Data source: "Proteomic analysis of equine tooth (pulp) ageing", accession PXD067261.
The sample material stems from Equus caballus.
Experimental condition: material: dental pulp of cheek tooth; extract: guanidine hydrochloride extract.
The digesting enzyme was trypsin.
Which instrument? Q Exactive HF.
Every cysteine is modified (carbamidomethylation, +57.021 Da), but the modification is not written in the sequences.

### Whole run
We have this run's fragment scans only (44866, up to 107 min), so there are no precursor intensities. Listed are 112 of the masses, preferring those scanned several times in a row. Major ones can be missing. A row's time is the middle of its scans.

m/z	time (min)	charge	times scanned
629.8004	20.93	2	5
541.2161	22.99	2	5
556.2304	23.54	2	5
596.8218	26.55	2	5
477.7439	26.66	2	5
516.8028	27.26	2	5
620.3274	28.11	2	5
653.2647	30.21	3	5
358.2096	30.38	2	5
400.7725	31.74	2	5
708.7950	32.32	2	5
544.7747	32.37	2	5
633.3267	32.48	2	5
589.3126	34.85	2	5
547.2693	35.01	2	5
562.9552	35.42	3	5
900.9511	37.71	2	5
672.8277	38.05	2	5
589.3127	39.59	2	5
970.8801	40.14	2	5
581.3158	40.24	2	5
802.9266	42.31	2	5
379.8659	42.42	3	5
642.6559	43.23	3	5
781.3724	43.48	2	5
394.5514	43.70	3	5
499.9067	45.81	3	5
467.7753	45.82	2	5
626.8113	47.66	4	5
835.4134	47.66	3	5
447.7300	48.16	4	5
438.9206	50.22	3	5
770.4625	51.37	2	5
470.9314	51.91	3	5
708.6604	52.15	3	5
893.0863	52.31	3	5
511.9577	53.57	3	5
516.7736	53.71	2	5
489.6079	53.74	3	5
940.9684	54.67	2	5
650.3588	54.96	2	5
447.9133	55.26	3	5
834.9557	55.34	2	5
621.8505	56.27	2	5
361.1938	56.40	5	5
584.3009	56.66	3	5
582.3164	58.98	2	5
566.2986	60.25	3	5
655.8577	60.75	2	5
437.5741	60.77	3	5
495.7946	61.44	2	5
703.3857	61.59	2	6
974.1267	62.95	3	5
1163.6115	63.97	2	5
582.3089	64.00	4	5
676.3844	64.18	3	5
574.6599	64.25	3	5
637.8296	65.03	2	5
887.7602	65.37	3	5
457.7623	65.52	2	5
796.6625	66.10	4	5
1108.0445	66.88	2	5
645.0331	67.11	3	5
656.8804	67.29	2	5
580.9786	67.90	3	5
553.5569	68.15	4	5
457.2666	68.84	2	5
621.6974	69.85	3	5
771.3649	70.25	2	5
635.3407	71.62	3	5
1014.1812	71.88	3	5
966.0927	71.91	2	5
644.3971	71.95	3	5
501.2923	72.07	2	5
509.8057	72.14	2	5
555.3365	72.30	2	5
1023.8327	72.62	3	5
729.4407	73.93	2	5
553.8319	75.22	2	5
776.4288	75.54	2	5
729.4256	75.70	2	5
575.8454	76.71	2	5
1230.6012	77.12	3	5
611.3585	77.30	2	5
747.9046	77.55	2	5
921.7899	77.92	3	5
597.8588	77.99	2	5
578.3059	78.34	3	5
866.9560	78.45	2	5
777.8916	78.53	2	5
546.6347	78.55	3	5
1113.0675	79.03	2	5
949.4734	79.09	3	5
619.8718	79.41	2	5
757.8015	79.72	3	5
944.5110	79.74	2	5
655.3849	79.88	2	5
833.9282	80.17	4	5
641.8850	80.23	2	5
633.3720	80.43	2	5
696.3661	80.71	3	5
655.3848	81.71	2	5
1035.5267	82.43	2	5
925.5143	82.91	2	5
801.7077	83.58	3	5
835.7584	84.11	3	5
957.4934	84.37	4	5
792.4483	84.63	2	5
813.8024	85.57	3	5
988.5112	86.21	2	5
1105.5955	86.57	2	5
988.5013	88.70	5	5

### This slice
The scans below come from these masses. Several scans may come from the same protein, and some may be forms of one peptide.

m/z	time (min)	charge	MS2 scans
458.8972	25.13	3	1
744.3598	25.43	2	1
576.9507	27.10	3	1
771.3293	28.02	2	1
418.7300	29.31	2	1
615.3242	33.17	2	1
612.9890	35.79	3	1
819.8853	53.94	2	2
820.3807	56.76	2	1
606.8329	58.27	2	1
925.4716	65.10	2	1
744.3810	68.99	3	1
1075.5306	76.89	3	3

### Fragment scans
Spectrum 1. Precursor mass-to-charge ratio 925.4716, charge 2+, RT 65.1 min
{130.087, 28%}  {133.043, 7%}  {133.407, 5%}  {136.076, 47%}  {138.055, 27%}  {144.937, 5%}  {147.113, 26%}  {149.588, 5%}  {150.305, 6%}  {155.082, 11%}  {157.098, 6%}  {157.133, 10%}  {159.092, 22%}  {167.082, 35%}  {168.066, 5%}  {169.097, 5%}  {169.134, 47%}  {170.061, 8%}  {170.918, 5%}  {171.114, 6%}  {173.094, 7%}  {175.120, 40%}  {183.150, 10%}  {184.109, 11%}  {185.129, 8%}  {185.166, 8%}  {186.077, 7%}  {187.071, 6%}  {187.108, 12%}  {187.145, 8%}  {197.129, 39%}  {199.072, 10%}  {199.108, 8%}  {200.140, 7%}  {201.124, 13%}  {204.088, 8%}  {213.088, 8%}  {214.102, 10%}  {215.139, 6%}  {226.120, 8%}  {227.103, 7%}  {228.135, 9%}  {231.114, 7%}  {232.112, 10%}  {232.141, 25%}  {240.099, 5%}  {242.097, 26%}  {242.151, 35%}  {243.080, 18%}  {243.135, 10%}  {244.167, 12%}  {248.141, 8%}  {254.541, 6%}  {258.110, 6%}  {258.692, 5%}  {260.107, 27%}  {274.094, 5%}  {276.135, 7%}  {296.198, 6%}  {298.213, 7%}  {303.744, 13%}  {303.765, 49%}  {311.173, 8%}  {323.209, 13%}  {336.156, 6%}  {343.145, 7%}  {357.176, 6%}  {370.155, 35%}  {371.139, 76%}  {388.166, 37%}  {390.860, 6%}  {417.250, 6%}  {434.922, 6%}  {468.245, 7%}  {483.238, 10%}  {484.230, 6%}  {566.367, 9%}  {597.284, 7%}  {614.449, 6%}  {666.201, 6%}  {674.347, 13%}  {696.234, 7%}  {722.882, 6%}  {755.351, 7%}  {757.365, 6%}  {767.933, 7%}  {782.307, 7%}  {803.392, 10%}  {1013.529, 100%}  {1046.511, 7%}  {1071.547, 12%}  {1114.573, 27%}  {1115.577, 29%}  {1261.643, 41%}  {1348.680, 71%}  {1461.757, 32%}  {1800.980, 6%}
Leading candidate: QMQLSFTPLEQELER selected as M+1 - confident
From: Kinectin 1 (KTN1, F6X680)
Explained peaks: y1 at 175.120 | y3 at 417.250 | y5 at 674.347 | y6 at 803.392 | y8 at 1013.529 | y9 at 1114.573 | y10 at 1261.643 | y11 at 1348.680 | y12 at 1461.757 | b2 at 260.107 | b3 at 388.166 | b2-18 at 242.097 | b2-17 at 243.080 | b3-18 at 370.155 | b3-17 at 371.139 | b4-18 at 483.238 | a2 at 232.112 | int SFT at 336.156 | int PLEQ at 468.245 | y9 M+1 at 1115.577

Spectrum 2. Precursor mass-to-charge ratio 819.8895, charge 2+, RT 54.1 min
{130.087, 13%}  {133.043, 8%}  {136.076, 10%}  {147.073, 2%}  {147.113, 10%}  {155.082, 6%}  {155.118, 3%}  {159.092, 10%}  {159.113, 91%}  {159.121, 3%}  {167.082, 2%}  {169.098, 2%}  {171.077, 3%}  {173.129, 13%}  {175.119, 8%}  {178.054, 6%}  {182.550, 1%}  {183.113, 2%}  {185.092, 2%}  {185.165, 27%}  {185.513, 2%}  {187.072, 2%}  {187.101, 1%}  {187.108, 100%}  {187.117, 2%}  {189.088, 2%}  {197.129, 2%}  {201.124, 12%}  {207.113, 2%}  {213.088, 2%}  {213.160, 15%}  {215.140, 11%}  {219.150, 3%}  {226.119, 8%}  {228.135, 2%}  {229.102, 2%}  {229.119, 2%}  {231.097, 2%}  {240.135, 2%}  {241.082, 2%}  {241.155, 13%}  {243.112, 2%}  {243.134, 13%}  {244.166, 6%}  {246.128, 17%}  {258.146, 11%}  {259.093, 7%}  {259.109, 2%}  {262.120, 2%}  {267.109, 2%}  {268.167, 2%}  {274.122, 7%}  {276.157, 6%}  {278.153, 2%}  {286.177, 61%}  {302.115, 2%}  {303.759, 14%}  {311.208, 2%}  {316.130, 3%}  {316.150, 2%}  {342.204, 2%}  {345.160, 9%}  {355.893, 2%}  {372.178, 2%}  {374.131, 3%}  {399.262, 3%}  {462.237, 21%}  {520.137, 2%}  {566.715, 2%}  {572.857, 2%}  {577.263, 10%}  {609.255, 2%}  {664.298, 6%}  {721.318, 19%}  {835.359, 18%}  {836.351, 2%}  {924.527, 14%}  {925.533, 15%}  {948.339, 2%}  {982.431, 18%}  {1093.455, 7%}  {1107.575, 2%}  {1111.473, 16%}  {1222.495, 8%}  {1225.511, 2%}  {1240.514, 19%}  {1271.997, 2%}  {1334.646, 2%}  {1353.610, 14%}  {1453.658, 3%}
Leading candidate: SVVIEEFNGSDWEK - confident
From: Centromere protein V (CENPV, F7A4S7)
Explained peaks: y1 at 147.113 | y2 at 276.157 | y3 at 462.237 | y4 at 577.263 | y5 at 664.298 | y6 at 721.318 | y7 at 835.359 | y8 at 982.431 | y9 at 1111.473 | y10 at 1240.514 | y11 at 1353.610 | b2 at 187.108 | b3 at 286.177 | b4 at 399.262 | y1-17 at 130.087 | y2-18 at 258.146 | y9-18 at 1093.455 | y10-18 at 1222.495 | b2-18 at 169.098 | b3-18 at 268.167 | a2 at 159.113 | int VI-28 at 185.165 | int VI at 213.160 | int IE-28 at 215.140 | int EE-28 at 231.097 | int EE-18 at 241.082 | int IE at 243.134 | int EE at 259.093 | int FN at 262.120 | int DW-28 at 274.122 | int DW at 302.115 | int WE at 316.130 | int VIE at 342.204 | int IEE at 372.178 | int NGSD at 374.131 | imm W at 159.092

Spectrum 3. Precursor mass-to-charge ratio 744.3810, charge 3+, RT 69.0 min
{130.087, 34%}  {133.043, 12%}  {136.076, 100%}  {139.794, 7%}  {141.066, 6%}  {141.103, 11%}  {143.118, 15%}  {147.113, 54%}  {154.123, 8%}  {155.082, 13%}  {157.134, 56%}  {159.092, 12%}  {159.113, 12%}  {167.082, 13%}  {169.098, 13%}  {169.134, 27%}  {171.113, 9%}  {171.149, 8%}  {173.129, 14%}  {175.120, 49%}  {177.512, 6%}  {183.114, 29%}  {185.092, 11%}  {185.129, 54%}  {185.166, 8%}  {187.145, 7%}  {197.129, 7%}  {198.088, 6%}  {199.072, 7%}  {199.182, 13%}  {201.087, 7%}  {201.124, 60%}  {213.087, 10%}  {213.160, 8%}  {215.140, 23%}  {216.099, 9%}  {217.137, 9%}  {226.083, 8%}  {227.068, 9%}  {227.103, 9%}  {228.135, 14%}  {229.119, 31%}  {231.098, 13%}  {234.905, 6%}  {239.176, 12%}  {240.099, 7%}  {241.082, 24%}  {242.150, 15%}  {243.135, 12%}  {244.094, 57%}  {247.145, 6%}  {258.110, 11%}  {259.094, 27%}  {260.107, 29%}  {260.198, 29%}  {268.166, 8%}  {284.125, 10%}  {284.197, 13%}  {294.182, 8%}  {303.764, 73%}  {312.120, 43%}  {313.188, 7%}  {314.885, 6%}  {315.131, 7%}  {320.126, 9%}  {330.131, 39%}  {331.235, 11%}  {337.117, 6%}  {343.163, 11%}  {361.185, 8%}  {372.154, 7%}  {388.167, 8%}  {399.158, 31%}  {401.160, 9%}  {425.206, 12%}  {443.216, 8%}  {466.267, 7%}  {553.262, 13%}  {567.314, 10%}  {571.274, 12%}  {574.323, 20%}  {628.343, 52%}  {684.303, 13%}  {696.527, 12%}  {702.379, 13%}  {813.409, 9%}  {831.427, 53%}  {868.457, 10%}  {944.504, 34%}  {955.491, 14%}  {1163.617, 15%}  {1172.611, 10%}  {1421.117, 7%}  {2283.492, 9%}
Leading candidate: EEALQMQVQDILEQNEALK selected as M+2 - confident
From: Kinectin 1 (KTN1, F6X680)
Explained peaks: y1 at 147.113 | y2 at 260.198 | y3 at 331.235 | y5 at 574.323 | y6 at 702.379 | y7 at 831.427 | y8 at 944.504 | y10 at 1172.611 | b2 at 259.094 | b3 at 330.131 | b4 at 443.216 | b5 at 571.274 | y1-17 at 130.087 | y7-18 at 813.409 | b2-18 at 241.082 | b3-18 at 312.120 | b4-18 at 425.206 | b5-18 at 553.262 | b6-18 at 684.303 | a2 at 231.098 | int ALQ at 313.188 | int NEA at 315.131 | int VQD at 343.163 | int EQN at 372.154 | int QMQ at 388.167

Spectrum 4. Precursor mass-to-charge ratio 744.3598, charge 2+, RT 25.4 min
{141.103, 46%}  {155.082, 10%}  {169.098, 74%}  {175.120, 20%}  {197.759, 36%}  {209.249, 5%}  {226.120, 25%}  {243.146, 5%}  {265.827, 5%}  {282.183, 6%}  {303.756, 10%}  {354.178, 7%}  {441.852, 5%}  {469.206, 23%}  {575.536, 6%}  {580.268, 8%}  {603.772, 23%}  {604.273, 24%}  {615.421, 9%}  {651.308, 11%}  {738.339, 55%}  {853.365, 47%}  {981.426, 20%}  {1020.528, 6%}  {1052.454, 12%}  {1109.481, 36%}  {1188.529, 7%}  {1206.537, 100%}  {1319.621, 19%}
Leading candidate: APLPGAQDSASSGSSR - confident
From: Podocin (STOML2, A0A9L0SFY1)
Explained peaks: y1 at 175.120 | y6 at 580.268 | y7 at 651.308 | y8 at 738.339 | y9 at 853.365 | y10 at 981.426 | y11 at 1052.454 | y12 at 1109.481 | y13 at 1206.537 | y13^2+ at 603.772 | y14 at 1319.621 | b2 at 169.098 | b3 at 282.183 | y13-18 at 1188.529 | a2 at 141.103 | int PG at 155.082 | int PGA at 226.120 | int PGAQ at 354.178 | int PGAQD at 469.206 | y13^2+ M+1 at 604.273

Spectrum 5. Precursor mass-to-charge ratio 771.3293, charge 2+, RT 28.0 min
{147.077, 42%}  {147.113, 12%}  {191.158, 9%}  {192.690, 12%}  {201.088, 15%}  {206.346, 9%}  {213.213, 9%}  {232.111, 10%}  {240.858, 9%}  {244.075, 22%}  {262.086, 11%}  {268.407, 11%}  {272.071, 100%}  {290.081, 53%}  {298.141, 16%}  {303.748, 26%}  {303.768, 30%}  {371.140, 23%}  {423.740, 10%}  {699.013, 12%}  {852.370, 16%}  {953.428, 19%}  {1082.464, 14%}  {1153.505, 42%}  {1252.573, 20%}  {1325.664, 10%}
Leading candidate: ECVAETSCSEEIK - confident
From: Kinectin 1 (KTN1, F6X680)
Explained peaks: y1 at 147.113 | y7 at 852.370 | y8 at 953.428 | y9 at 1082.464 | y10 at 1153.505 | y11 at 1252.573 | b2 at 290.081 | b2-18 at 272.071 | b3-18 at 371.140 | a2 at 262.086 | int AE at 201.088

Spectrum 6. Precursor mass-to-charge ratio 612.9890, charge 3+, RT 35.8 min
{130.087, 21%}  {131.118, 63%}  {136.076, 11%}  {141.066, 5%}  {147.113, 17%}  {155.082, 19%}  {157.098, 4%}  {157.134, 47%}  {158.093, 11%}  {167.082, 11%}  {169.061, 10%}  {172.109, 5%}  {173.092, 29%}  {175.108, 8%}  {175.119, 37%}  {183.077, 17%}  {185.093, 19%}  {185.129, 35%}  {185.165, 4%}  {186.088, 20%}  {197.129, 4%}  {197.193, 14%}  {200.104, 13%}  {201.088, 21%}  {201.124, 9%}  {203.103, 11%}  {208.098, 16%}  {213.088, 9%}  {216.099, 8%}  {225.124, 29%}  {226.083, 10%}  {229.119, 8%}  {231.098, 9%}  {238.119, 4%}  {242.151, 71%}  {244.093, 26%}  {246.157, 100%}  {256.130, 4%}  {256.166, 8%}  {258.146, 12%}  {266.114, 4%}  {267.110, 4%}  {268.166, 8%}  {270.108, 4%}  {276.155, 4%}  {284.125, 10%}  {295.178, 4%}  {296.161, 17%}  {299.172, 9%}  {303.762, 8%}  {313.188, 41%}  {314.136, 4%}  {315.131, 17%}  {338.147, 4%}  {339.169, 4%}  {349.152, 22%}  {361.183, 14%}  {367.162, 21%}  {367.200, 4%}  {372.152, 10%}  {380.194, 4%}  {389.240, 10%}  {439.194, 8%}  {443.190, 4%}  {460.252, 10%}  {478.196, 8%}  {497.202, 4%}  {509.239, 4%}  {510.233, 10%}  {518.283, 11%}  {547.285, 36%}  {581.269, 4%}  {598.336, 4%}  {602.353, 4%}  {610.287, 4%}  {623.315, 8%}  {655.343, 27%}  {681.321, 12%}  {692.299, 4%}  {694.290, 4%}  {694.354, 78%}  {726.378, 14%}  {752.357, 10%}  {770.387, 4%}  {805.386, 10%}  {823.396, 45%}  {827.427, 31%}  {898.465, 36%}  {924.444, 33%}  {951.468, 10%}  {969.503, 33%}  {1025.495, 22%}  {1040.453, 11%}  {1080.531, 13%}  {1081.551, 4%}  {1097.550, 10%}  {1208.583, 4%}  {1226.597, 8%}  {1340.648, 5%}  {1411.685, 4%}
Leading candidate: LQALANEQAATAHELEK - confident
From: Kinectin 1 (KTN1, F6X680)
Explained peaks: y1 at 147.113 | y2 at 276.155 | y3 at 389.240 | y4 at 518.283 | y5 at 655.343 | y6 at 726.378 | y7 at 827.427 | y8 at 898.465 | y9 at 969.503 | y11 at 1226.597 | y12 at 1340.648 | y13 at 1411.685 | b2 at 242.151 | b3 at 313.188 | y1-17 at 130.087 | y2-18 at 258.146 | y10-17 at 1080.531 | y11-18 at 1208.583 | b2-17 at 225.124 | b3-18 at 295.178 | b3-17 at 296.161 | int ALA at 256.166 | int LAN at 299.172 | int ANE at 315.131 | int AHE at 338.147 | int NEQ at 372.152 | int HEL at 380.194 | int TAHE at 439.194 | int ANEQ at 443.190 | int HELE at 509.239
Probable second peptide in the scan: EATTEFSVDAR [z=2] - y1 at 175.119 | b2 at 201.088 | y2 at 246.157 | y3 at 361.183 | y4 at 460.252 | y5 at 547.285 | y6 at 694.354 | y7 at 823.396 | y8 at 924.444 | y9 at 1025.495

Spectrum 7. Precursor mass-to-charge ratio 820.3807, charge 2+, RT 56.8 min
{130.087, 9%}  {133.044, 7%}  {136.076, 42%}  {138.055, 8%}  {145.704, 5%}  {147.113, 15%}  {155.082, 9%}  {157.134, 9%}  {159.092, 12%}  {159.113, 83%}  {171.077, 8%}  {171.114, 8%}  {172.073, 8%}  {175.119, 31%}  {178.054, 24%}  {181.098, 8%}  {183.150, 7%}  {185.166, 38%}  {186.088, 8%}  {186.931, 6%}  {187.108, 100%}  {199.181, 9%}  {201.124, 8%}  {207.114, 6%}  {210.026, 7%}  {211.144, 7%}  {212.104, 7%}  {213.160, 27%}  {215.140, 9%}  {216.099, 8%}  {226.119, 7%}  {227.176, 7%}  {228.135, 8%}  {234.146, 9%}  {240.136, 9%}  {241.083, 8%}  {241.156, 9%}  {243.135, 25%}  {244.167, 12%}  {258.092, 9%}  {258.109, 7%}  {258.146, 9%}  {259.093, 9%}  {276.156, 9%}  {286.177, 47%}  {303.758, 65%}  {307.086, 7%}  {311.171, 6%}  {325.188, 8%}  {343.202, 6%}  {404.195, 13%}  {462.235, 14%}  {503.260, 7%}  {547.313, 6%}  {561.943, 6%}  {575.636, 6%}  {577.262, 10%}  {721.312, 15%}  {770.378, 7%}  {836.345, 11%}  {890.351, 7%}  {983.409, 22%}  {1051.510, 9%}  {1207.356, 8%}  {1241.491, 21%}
Compared with scan 2, the neutral mass is about 0.98 Da heavier. The peaks in common include that scan's b2, b3, y1, y2, y3, y4 and y6. Moved by the same mass: that scan's y7 to 836.345, y8 to 983.409, y10 to 1241.491.
Leading candidate: SVVIEEFN[Deamidated]GSDWEK - confident
From: Centromere protein V (CENPV, F7A4S7)
Explained peaks: y1 at 147.113 | y2 at 276.156 | y3 at 462.235 | y4 at 577.262 | y6 at 721.312 | y7 at 836.345 | y8 at 983.409 | y10 at 1241.491 | b2 at 187.108 | b3 at 286.177 | y1-17 at 130.087 | y2-18 at 258.146 | a2 at 159.113 | imm W at 159.092

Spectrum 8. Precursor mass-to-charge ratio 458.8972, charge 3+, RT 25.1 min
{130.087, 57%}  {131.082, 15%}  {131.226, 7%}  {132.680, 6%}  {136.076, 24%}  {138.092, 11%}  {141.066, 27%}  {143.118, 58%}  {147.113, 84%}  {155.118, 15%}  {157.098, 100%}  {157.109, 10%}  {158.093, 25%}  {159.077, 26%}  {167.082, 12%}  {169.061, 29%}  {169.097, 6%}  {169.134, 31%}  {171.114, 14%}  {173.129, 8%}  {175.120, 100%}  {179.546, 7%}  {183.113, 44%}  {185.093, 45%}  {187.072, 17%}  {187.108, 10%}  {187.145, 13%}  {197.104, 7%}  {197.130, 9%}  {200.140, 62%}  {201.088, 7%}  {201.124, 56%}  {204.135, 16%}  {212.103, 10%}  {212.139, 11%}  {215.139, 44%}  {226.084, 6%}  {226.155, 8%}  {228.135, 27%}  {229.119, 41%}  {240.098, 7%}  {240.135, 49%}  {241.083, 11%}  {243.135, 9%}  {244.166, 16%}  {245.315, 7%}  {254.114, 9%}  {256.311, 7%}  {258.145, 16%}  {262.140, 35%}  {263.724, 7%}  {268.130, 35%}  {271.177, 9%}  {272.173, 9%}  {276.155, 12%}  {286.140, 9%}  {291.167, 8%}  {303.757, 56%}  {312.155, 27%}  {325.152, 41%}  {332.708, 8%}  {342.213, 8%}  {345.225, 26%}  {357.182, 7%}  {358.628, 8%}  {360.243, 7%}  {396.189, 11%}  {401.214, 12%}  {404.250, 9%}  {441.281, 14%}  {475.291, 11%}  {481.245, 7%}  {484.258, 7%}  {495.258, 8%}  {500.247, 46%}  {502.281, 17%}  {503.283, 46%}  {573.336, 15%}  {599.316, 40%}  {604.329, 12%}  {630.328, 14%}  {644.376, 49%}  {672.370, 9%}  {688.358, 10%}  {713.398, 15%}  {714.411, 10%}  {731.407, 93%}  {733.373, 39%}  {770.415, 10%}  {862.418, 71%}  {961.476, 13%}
Leading candidate: EGVGAVEEEAKEK - confident
From: SWI/SNF related, matrix associated, actin dependent regulator of chromatin subfamily c member 2 (SMARCC2, A0A3Q2HU44)
Explained peaks: y1 at 147.113 | y2 at 276.155 | y3 at 404.250 | y4 at 475.291 | y5 at 604.329 | y6 at 733.373 | y7 at 862.418 | y8 at 961.476 | y8^2+ at 481.245 | b2 at 187.072 | b3 at 286.140 | y1-17 at 130.087 | b2-18 at 169.061 | b3-18 at 268.130 | b4-18 at 325.152 | b5-18 at 396.189 | b6-18 at 495.258 | a2 at 159.077 | a3 at 258.145 | int VGA at 228.135

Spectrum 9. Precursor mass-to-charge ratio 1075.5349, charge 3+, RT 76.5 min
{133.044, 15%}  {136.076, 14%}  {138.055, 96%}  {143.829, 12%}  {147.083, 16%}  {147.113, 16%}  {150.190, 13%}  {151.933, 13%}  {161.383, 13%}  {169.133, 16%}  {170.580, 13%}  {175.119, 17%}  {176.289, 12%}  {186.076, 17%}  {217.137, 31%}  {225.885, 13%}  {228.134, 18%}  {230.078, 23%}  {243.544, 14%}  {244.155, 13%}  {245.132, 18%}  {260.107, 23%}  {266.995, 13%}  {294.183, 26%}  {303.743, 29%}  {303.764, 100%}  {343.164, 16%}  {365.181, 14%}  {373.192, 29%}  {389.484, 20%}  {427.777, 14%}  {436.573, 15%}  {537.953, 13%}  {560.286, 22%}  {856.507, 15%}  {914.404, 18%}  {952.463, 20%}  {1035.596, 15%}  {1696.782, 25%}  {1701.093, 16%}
Leading candidate: IMQLGTLVDNLTIDPDTGDILAGCHPNAMK selected as M+1 - possible
From: Paraoxonase (PON3, A0A9L0RNJ9), if the peptide is right
Explained peaks: y1 at 147.113 | y5 at 560.286 | y8 at 914.404 | y16 at 1696.782 | b2 at 245.132 | b3 at 373.192 | a2 at 217.137 | int DNL at 343.164 | imm C(cam) at 133.044

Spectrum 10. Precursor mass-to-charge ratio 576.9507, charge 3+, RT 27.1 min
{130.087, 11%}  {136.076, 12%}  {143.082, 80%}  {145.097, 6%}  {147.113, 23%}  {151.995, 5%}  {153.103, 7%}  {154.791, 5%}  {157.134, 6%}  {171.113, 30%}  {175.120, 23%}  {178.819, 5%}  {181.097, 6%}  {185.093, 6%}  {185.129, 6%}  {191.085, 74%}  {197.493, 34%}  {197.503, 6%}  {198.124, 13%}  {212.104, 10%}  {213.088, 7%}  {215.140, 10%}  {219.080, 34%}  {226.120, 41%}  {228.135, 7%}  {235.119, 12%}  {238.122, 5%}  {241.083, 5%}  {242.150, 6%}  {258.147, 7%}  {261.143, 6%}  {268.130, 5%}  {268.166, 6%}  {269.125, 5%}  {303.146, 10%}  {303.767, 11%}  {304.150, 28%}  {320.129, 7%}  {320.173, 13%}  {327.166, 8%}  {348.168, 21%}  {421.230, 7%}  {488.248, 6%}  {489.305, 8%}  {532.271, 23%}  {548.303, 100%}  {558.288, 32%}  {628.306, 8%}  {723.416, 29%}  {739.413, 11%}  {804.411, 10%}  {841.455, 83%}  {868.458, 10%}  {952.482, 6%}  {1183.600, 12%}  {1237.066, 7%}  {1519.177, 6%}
Leading candidate: SMTPQTEETPHTLQK selected as M+1 - probable
From: Palmdelphin (PALMD, A0A9L0S8B3)
Explained peaks: y1 at 147.113 | y4 at 489.305 | y6 at 723.416 | y10 at 1183.600 | b2 at 219.080 | b3 at 320.129 | y1-17 at 130.087 | y2-17 at 258.147 | a2 at 191.085 | int TPQ at 327.166

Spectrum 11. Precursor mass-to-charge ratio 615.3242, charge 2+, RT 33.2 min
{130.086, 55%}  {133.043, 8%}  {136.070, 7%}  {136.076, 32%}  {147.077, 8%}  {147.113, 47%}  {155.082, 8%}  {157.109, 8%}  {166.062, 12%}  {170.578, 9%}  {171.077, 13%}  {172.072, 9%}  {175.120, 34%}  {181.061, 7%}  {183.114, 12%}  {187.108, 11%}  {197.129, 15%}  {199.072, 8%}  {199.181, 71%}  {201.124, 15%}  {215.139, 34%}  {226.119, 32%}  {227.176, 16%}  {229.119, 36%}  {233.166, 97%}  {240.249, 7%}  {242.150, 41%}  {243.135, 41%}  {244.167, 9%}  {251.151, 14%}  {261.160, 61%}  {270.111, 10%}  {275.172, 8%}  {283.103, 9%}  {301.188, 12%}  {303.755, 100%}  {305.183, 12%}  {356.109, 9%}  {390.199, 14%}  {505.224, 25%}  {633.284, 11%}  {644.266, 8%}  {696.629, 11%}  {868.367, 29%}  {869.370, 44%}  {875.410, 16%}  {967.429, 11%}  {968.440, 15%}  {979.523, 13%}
Leading candidate: LLQEIQDENK - confident
From: Kinectin 1 (KTN1, F6X680)
Explained peaks: y1 at 147.113 | y2 at 261.160 | y3 at 390.199 | y4 at 505.224 | y5 at 633.284 | y7 at 875.410 | b2 at 227.176 | y1-17 at 130.086 | a2 at 199.181

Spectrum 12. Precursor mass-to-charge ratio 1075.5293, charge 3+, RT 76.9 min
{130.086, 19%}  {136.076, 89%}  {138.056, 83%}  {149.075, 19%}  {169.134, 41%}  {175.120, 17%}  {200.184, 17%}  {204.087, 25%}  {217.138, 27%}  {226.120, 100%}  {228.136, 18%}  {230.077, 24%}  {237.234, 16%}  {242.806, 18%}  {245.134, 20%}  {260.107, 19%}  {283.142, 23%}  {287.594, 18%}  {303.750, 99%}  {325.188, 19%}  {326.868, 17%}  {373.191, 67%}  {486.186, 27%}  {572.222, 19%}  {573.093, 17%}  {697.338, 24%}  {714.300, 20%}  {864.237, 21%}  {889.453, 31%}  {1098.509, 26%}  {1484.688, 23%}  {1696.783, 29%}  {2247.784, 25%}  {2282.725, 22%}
Leading candidate: IMQLGTLVDN[Deamidated]LTIDPDTGDILAGCHPNAMK - possible; else IMQLGTLVDNLTIDPDTGDILAGCHPNAMK selected as M+1 - unlikely
A deamidated peptide is hard to tell from a heavier isotope of the unmodified one.
From: Paraoxonase (PON3, A0A9L0RNJ9), if the peptide is right
Explained peaks under the best match: y6 at 697.338 | y10 at 1098.509 | y14 at 1484.688 | y16 at 1696.783 | b2 at 245.134 | b3 at 373.191 | y1-17 at 130.086 | a2 at 217.138 | int PNA at 283.142

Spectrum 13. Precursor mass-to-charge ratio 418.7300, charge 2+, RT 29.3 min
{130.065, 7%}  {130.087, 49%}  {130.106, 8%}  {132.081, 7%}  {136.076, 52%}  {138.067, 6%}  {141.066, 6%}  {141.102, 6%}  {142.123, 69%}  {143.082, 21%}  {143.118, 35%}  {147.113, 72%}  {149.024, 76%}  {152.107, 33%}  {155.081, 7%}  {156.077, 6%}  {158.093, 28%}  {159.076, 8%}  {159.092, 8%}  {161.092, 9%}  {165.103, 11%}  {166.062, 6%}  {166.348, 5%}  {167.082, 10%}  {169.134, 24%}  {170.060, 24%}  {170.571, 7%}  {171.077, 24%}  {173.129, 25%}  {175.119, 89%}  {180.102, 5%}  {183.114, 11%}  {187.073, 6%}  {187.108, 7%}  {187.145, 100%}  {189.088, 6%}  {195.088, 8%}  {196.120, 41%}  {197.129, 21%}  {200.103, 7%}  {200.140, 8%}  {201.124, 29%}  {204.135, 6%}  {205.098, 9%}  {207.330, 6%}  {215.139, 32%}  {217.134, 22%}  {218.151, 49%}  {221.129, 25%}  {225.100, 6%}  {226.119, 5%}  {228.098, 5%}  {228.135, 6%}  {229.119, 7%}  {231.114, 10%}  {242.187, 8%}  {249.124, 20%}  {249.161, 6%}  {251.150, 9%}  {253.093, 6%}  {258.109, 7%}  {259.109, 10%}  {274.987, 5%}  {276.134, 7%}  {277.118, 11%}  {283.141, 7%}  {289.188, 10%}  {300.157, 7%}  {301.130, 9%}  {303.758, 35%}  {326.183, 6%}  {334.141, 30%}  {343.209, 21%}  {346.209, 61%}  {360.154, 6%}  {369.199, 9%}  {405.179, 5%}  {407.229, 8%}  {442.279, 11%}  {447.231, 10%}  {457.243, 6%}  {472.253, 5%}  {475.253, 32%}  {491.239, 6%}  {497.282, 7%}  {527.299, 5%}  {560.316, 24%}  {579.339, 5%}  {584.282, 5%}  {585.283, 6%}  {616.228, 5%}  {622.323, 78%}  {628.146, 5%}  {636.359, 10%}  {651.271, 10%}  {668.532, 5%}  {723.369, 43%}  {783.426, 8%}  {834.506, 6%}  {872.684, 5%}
Leading candidate: LTFEGAAK - confident
From: Centromere protein V (CENPV, F7A4S7)
Explained peaks: y1 at 147.113 | y2 at 218.151 | y3 at 289.188 | y4 at 346.209 | y5 at 475.253 | y6 at 622.323 | y7 at 723.369 | b2 at 215.139 | y1-17 at 130.087 | y2-18 at 200.140 | y2-17 at 201.124 | y5-18 at 457.243 | b2-18 at 197.129 | a2 at 187.145 | int GAA at 200.103 | int EGA at 258.109 | int FEG at 334.141 | int FEGA at 405.179

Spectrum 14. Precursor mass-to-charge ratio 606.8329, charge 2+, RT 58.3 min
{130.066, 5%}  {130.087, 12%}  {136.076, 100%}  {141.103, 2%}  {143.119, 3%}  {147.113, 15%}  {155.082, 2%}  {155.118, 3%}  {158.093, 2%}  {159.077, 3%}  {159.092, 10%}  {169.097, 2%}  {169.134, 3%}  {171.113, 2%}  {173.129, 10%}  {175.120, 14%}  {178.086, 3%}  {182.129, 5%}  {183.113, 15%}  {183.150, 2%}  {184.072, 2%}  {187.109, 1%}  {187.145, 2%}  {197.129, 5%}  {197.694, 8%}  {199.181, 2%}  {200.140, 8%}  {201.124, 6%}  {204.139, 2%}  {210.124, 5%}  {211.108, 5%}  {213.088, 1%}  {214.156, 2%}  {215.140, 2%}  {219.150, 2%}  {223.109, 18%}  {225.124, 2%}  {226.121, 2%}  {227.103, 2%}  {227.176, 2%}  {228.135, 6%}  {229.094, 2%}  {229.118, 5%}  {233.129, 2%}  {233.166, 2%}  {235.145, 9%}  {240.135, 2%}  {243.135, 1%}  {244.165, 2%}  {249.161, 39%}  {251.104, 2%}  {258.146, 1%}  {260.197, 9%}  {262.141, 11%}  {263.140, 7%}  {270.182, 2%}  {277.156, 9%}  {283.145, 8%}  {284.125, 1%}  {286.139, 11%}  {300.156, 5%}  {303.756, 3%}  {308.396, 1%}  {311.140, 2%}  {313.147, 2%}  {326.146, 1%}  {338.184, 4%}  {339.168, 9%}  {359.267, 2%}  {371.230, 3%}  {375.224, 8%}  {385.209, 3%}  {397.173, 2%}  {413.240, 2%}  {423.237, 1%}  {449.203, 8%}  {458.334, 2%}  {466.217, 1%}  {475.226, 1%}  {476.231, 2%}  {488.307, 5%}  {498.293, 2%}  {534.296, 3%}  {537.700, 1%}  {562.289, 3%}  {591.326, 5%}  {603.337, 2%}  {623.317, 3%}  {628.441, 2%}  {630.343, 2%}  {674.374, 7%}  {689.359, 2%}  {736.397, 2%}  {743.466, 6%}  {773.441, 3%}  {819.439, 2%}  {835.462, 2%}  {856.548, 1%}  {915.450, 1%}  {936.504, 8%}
Leading candidate: YIYVADILDK - confident
From: Paraoxonase (PON3, A0A9L0RNJ9)
Explained peaks: y1 at 147.113 | y2 at 262.141 | y3 at 375.224 | y4 at 488.307 | y5 at 603.337 | y6 at 674.374 | y7 at 773.441 | y8 at 936.504 | b2 at 277.156 | y1-17 at 130.087 | a2 at 249.161 | int VA-28 at 143.119 | int VA at 171.113 | int IL-28 at 199.181 | int DI-28 at 201.124 | int IL at 227.176 | int DI at 229.118 | int YV-28 at 235.145 | int YV at 263.140 | int VAD at 286.139 | int ADI at 300.156 | int ADIL at 413.240 | int YVAD at 449.203 | imm Y at 136.076

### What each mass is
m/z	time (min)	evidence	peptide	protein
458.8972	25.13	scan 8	EGVGAVEEEAKEK	SMARCC2
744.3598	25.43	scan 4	APLPGAQDSASSGSSR	STOML2
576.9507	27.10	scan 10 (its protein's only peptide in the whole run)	SMTPQTEETPHTLQK selected as M+1	PALMD (rests on one peptide)
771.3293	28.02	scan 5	ECVAETSCSEEIK	KTN1
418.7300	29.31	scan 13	LTFEGAAK	CENPV
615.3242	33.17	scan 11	LLQEIQDENK	KTN1
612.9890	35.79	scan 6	LQALANEQAATAHELEK	KTN1
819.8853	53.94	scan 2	SVVIEEFNGSDWEK	CENPV
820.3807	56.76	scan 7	SVVIEEFN[Deamidated]GSDWEK	CENPV
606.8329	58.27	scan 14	YIYVADILDK	PON3
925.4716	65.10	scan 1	QMQLSFTPLEQELER selected as M+1	KTN1
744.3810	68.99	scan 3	EEALQMQVQDILEQNEALK selected as M+2	KTN1
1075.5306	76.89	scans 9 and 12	IMQLGTLVDNLTIDPDTGDILAGCHPNAMK selected as M+1 (uncertain)	PON3, if the peptide is right

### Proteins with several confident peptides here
- Scans 1, 3, 5, 6 and 11: 5 peptides of Kinectin 1 (KTN1, F6X680). These scans cover residues 564-582, 654-670, 962-971, 1104-1116 and 1177-1191 of its 1357 residues.
- Scans 2, 7 and 13: 2 peptides of Centromere protein V (CENPV, F7A4S7). These scans cover residues 114-121 and 261-274 of its 288 residues.